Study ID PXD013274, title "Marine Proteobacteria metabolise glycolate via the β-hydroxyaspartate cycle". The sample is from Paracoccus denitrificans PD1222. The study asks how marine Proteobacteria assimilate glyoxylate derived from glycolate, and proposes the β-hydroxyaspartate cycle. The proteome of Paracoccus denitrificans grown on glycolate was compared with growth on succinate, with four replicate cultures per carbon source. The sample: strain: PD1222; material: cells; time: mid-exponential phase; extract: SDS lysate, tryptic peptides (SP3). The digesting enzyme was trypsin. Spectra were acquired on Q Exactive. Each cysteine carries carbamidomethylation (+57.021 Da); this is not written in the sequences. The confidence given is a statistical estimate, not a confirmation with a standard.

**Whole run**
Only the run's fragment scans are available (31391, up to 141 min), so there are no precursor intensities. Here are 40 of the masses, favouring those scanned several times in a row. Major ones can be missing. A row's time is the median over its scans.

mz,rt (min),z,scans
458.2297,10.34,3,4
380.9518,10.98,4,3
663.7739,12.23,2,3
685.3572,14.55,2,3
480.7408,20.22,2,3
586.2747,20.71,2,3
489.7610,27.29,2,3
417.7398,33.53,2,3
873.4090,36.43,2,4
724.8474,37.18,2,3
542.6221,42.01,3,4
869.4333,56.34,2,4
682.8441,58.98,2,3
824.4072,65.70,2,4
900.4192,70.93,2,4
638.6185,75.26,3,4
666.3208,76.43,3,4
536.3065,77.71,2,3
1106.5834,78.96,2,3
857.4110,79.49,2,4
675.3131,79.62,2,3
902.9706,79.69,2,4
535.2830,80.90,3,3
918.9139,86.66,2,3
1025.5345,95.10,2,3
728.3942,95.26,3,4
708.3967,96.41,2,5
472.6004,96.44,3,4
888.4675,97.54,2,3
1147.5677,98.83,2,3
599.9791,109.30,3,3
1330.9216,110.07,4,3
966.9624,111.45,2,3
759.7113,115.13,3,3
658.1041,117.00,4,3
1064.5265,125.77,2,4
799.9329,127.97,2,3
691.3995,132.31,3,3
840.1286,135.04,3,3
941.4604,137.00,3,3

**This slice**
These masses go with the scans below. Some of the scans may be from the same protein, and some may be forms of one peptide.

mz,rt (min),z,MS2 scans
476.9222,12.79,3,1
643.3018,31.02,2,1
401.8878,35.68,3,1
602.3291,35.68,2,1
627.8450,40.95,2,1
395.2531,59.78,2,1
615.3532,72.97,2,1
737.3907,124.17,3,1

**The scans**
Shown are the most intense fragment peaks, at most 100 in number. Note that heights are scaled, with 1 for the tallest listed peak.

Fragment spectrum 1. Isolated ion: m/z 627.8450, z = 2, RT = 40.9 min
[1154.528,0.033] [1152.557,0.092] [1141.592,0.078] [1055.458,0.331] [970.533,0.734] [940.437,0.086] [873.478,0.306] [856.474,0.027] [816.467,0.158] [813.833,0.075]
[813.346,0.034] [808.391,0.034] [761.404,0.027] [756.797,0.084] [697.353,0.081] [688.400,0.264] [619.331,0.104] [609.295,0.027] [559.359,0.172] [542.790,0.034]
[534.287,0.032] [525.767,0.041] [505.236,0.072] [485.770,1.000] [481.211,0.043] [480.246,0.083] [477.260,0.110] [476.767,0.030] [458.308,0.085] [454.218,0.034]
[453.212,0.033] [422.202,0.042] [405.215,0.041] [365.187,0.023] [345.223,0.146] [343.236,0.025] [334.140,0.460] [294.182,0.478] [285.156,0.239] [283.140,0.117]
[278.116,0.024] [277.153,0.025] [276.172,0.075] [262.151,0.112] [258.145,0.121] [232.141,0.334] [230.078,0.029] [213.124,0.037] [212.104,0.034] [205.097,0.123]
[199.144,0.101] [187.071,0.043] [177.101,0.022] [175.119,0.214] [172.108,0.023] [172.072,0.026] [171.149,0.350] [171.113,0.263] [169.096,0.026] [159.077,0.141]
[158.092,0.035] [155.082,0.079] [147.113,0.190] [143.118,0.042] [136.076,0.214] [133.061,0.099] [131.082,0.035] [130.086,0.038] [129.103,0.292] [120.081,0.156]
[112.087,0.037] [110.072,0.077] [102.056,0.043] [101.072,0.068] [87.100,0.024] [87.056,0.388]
Candidate sequences: {"IGNPGQETLIGR": 0.99}
Peak labels: 87.056 = Imm-N | 101.072 = Imm-Q | 102.056 = Imm-E | 112.087 = Imm-R-NH3 | 143.118 = a_2 | 155.082 = PG internal | 158.092 = y_1-NH3 | 171.113 = b_2 | 172.072 = GN internal | 175.119 = y_1 | 212.104 = NP internal | 232.141 = y_2 | 283.140 = PGQ internal | 285.156 = b_3 | 345.223 = y_3 | 365.187 = b_4-NH3 | 422.202 = b_5-NH3 | 458.308 = y_4 | 476.767 = y_9-H2O^2+ | 477.260 = y_9-NH3^2+ | 485.770 = y_9^2+ | 542.790 = y_10^2+ | 559.359 = y_5 | 619.331 = p-NH3^2+ | 688.400 = y_6 | 873.478 = y_8 | 970.533 = y_9 | 1141.592 = y_11

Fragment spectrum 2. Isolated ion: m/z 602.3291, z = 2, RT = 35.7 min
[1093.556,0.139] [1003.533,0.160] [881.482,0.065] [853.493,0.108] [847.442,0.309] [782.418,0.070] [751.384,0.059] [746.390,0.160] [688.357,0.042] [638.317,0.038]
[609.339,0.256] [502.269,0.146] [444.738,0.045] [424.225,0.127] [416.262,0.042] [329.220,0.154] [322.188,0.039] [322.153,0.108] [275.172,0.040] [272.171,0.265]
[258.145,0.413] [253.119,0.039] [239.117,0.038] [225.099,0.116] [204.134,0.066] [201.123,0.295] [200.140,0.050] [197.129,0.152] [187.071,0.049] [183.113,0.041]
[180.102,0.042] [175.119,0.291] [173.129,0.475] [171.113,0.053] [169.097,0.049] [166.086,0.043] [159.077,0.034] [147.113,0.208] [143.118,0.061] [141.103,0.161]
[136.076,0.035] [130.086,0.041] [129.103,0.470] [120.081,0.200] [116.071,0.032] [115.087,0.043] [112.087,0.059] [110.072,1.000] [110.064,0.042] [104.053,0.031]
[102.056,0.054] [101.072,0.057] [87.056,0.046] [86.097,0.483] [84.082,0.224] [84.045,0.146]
Candidate sequences: {"SLGVTHSTVFR": 0.99}
Peak labels: 86.097 = Imm-L/I | 110.072 = Imm-H | 112.087 = Imm-R-NH3 | 120.081 = Imm-F | 143.118 = LG-CO internal | 171.113 = LG internal | 173.129 = a_2 | 175.119 = y_1 | 183.113 = b_2-H2O | 201.123 = b_2 | 225.099 = HS internal | 258.145 = b_3 | 322.188 = y_2 | 424.225 = y_7^2+ | 502.269 = y_9^2+ | 609.339 = y_5 | 746.390 = y_6 | 847.442 = y_7 | 1003.533 = y_9

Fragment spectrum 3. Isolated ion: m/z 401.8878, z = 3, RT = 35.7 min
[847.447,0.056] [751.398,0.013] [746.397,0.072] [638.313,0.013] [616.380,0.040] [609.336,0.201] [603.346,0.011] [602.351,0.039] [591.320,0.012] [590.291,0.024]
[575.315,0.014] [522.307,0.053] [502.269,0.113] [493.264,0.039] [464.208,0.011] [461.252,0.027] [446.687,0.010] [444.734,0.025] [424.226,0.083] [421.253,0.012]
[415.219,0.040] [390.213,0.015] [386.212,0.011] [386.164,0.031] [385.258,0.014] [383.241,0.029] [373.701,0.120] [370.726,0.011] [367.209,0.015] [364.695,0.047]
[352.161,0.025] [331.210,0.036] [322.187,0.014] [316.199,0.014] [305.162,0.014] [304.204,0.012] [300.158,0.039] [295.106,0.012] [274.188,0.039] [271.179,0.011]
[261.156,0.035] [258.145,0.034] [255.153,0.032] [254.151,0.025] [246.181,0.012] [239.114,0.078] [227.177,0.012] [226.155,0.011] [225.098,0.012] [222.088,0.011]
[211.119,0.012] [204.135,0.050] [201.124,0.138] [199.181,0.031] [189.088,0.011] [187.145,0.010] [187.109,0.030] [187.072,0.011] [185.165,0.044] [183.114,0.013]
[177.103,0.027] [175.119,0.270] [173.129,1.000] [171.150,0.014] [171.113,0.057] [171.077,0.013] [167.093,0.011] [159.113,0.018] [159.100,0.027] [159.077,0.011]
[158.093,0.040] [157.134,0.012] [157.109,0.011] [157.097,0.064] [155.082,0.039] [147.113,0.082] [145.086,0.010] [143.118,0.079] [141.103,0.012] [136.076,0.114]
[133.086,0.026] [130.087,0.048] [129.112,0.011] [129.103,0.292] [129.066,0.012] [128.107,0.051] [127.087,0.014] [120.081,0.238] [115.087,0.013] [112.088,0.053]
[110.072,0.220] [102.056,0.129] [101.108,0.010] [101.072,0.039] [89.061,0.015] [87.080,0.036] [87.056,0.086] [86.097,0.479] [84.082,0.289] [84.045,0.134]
Same neutral mass as scan 2, at another charge and at about the same time. The peaks in common include scan 2's b_3, y_1, y_2, y_5, y_6, y_7, y_7^2+ and y_9^2+.
Candidate sequences: {"SLGVTHSTVFR": 0.99}
Peak labels: 86.097 = Imm-L/I | 110.072 = Imm-H | 112.088 = Imm-R-NH3 | 120.081 = Imm-F | 129.103 = GV-CO internal | 129.112 = Imm-R | 143.118 = LG-CO internal | 157.097 = GV internal | 157.109 = y_1-H2O | 158.093 = y_1-NH3 | 171.077 = ST-H2O internal | 171.113 = LG internal | 173.129 = a_2 | 175.119 = y_1 | 183.114 = b_2-H2O | 189.088 = ST internal | 201.124 = b_2 | 211.119 = TH-CO internal | 225.098 = HS internal | 239.114 = TH internal | 258.145 = b_3 | 305.162 = y_2-NH3 | 322.187 = y_2 | 364.695 = y_6-H2O^2+ | 373.701 = y_6^2+ | 415.219 = y_7-H2O^2+ | 421.253 = y_3 | 424.226 = y_7^2+ | 493.264 = y_9-H2O^2+ | 502.269 = y_9^2+ | 522.307 = y_4 | 591.320 = y_5-H2O | 609.336 = y_5 | 746.397 = y_6 | 847.447 = y_7

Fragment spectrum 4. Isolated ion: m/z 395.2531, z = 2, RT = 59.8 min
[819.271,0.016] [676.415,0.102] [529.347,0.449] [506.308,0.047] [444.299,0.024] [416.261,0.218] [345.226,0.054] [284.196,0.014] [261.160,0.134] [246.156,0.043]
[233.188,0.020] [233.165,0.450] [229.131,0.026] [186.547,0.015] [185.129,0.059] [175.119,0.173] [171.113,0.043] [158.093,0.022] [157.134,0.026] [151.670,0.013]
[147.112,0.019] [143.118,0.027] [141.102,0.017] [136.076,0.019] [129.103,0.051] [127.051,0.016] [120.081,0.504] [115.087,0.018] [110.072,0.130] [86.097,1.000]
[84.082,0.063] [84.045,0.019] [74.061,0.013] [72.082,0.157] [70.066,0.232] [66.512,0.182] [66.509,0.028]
Candidate sequences: {"LFLAVAR": 0.80, "IFLAVAR": 0.15}
Peak labels (best match): 72.082 = Imm-V | 86.097 = Imm-L/I | 120.081 = Imm-F | 143.118 = AV-CO internal | 157.134 = LA-CO internal | 158.093 = y_1-NH3 | 171.113 = AV internal | 175.119 = y_1 | 185.129 = LA internal | 229.131 = y_2-NH3 | 233.165 = a_2 | 246.156 = y_2 | 261.160 = b_2 | 284.196 = LAV internal | 345.226 = y_3 | 416.261 = y_4 | 529.347 = y_5 | 676.415 = y_6

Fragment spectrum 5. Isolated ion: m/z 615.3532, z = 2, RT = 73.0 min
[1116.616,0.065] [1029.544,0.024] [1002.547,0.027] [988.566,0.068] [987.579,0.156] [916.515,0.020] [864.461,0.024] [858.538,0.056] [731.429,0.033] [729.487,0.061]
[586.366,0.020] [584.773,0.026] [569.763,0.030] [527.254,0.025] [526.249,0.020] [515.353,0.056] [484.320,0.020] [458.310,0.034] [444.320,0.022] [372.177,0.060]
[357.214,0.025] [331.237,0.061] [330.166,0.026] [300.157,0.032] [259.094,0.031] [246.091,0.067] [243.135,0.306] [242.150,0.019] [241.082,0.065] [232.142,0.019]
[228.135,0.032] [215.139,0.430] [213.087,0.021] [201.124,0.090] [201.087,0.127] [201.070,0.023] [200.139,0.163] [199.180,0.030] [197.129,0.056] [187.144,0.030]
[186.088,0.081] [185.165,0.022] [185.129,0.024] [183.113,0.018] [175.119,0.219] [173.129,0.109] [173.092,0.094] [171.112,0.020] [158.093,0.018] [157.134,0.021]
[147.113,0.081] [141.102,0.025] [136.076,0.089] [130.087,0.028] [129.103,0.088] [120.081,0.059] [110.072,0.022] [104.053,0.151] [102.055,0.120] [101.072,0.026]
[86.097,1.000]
Candidate sequences: {"IEEEITALALK": 0.99}
Peak labels: 86.097 = Imm-L/I | 102.055 = Imm-E | 129.103 = y_1-H2O | 130.087 = y_1-NH3 | 147.113 = y_1 | 157.134 = AL-CO internal | 173.092 = TA internal | 185.129 = AL internal | 215.139 = a_2 | 241.082 = EE-H2O internal | 243.135 = b_2 | 259.094 = EE internal | 331.237 = y_3 | 357.214 = TALA internal | 372.177 = b_3 | 444.320 = y_4 | 515.353 = y_5 | 729.487 = y_7 | 858.538 = y_8 | 987.579 = y_9 | 1116.616 = y_10

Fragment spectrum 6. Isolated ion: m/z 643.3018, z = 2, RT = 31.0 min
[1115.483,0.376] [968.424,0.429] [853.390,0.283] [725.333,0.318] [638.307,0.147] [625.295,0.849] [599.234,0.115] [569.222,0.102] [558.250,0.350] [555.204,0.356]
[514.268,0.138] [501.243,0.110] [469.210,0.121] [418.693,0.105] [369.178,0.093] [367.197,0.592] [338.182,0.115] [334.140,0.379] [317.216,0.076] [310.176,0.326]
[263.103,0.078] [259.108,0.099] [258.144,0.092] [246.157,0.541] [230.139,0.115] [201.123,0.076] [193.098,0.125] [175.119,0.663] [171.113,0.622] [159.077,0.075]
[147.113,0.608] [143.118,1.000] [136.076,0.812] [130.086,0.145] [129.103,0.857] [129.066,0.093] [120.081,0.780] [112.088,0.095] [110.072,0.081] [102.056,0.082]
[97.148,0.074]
Candidate sequences: {"AVFDQSHYYR": 0.99}
Peak labels: 110.072 = Imm-H | 112.088 = Imm-R-NH3 | 120.081 = Imm-F | 136.076 = Imm-Y | 143.118 = a_2 | 171.113 = b_2 | 175.119 = y_1 | 263.103 = FD internal | 338.182 = y_2 | 418.693 = y_6-NH3^2+ | 501.243 = y_3 | 558.250 = y_8^2+ | 638.307 = y_4 | 725.333 = y_5 | 853.390 = y_6 | 968.424 = y_7 | 1115.483 = y_8

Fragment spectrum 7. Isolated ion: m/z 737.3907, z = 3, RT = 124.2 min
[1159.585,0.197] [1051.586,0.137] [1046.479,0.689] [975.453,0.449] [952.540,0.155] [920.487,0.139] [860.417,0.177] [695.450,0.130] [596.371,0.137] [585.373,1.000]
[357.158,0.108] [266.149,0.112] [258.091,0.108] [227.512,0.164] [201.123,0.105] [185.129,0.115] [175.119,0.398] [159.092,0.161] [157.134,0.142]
Candidate sequences: {"VGIGLAALPCVIADCDPSLIR": 0.90}
Peak labels: 157.134 = LA-CO internal | 175.119 = y_1 | 185.129 = LA internal | 201.123 = SL internal | 258.091 = PC internal | 357.158 = PCV internal | 585.373 = y_5 | 695.450 = b_8 | 860.417 = y_7 | 952.540 = b_10 | 975.453 = y_8 | 1046.479 = y_9 | 1051.586 = b_11 | 1159.585 = y_10

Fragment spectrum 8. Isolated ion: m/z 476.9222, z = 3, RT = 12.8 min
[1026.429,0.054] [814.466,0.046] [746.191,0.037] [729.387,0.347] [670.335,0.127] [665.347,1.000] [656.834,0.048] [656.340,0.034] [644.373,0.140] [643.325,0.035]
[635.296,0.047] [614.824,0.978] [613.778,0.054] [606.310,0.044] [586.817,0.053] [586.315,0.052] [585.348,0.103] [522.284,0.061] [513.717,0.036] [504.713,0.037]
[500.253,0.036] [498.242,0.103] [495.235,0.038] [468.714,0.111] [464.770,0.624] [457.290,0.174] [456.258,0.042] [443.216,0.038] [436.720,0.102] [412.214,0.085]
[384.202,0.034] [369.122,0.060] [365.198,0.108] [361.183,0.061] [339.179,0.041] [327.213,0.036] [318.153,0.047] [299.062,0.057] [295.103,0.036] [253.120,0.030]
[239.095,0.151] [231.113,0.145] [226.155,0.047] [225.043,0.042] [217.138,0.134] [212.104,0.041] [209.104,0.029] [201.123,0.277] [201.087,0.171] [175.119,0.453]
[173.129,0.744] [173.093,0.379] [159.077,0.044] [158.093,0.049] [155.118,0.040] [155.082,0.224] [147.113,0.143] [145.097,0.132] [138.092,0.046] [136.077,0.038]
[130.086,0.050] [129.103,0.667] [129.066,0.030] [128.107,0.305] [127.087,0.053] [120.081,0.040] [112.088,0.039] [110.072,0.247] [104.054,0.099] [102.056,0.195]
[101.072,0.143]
Candidate sequences: {"VTGQDQRPTGTIR": 0.99}
Peak labels: 101.072 = Imm-Q | 112.088 = Imm-R-NH3 | 158.093 = y_1-NH3 | 159.077 = TG internal | 173.129 = a_2 | 175.119 = y_1 | 201.123 = b_2 | 456.258 = y_8-NH3^2+ | 464.770 = y_8^2+ | 522.284 = y_9^2+ | 586.315 = y_10^2+ | 586.817 = y_10^2+ 13C | 606.310 = y_11-NH3^2+ | 614.824 = y_11^2+ | 644.373 = y_6 | 656.340 = y_12-H2O^2+ | 656.834 = y_12-NH3^2+ | 665.347 = y_12^2+

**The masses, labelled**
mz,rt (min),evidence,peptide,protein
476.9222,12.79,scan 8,VTGQDQRPTGTIR,"Transcriptional regulator, LysR family (A1B777)"
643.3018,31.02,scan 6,AVFDQSHYYR,TRAP dicarboxylate transporter-DctP subunit (A1BAR5)
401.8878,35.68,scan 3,SLGVTHSTVFR,"Transcriptional regulator, LysR family (A1B777)"
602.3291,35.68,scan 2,SLGVTHSTVFR,"Transcriptional regulator, LysR family (A1B777)"
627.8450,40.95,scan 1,IGNPGQETLIGR,"Transcriptional regulator, LysR family (A1B777)"
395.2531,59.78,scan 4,LFLAVAR (I or L uncertain),"Transcriptional regulator, LysR family (A1B777)"
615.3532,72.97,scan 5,IEEEITALALK,"Transcriptional regulator, LysR family (A1B777)"
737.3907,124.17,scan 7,VGIGLAALPCVIADCDPSLIR,"Transcriptional regulator, LysR family (A1B777)"

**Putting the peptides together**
- Scans 1, 2, 3, 4, 5, 7 and 8: 6 peptides of Transcriptional regulator, LysR family (Pden_3293, A1B777). These scans cover residues 13-19, 29-39, 76-99, 149-160 and 224-244 of its 301 residues.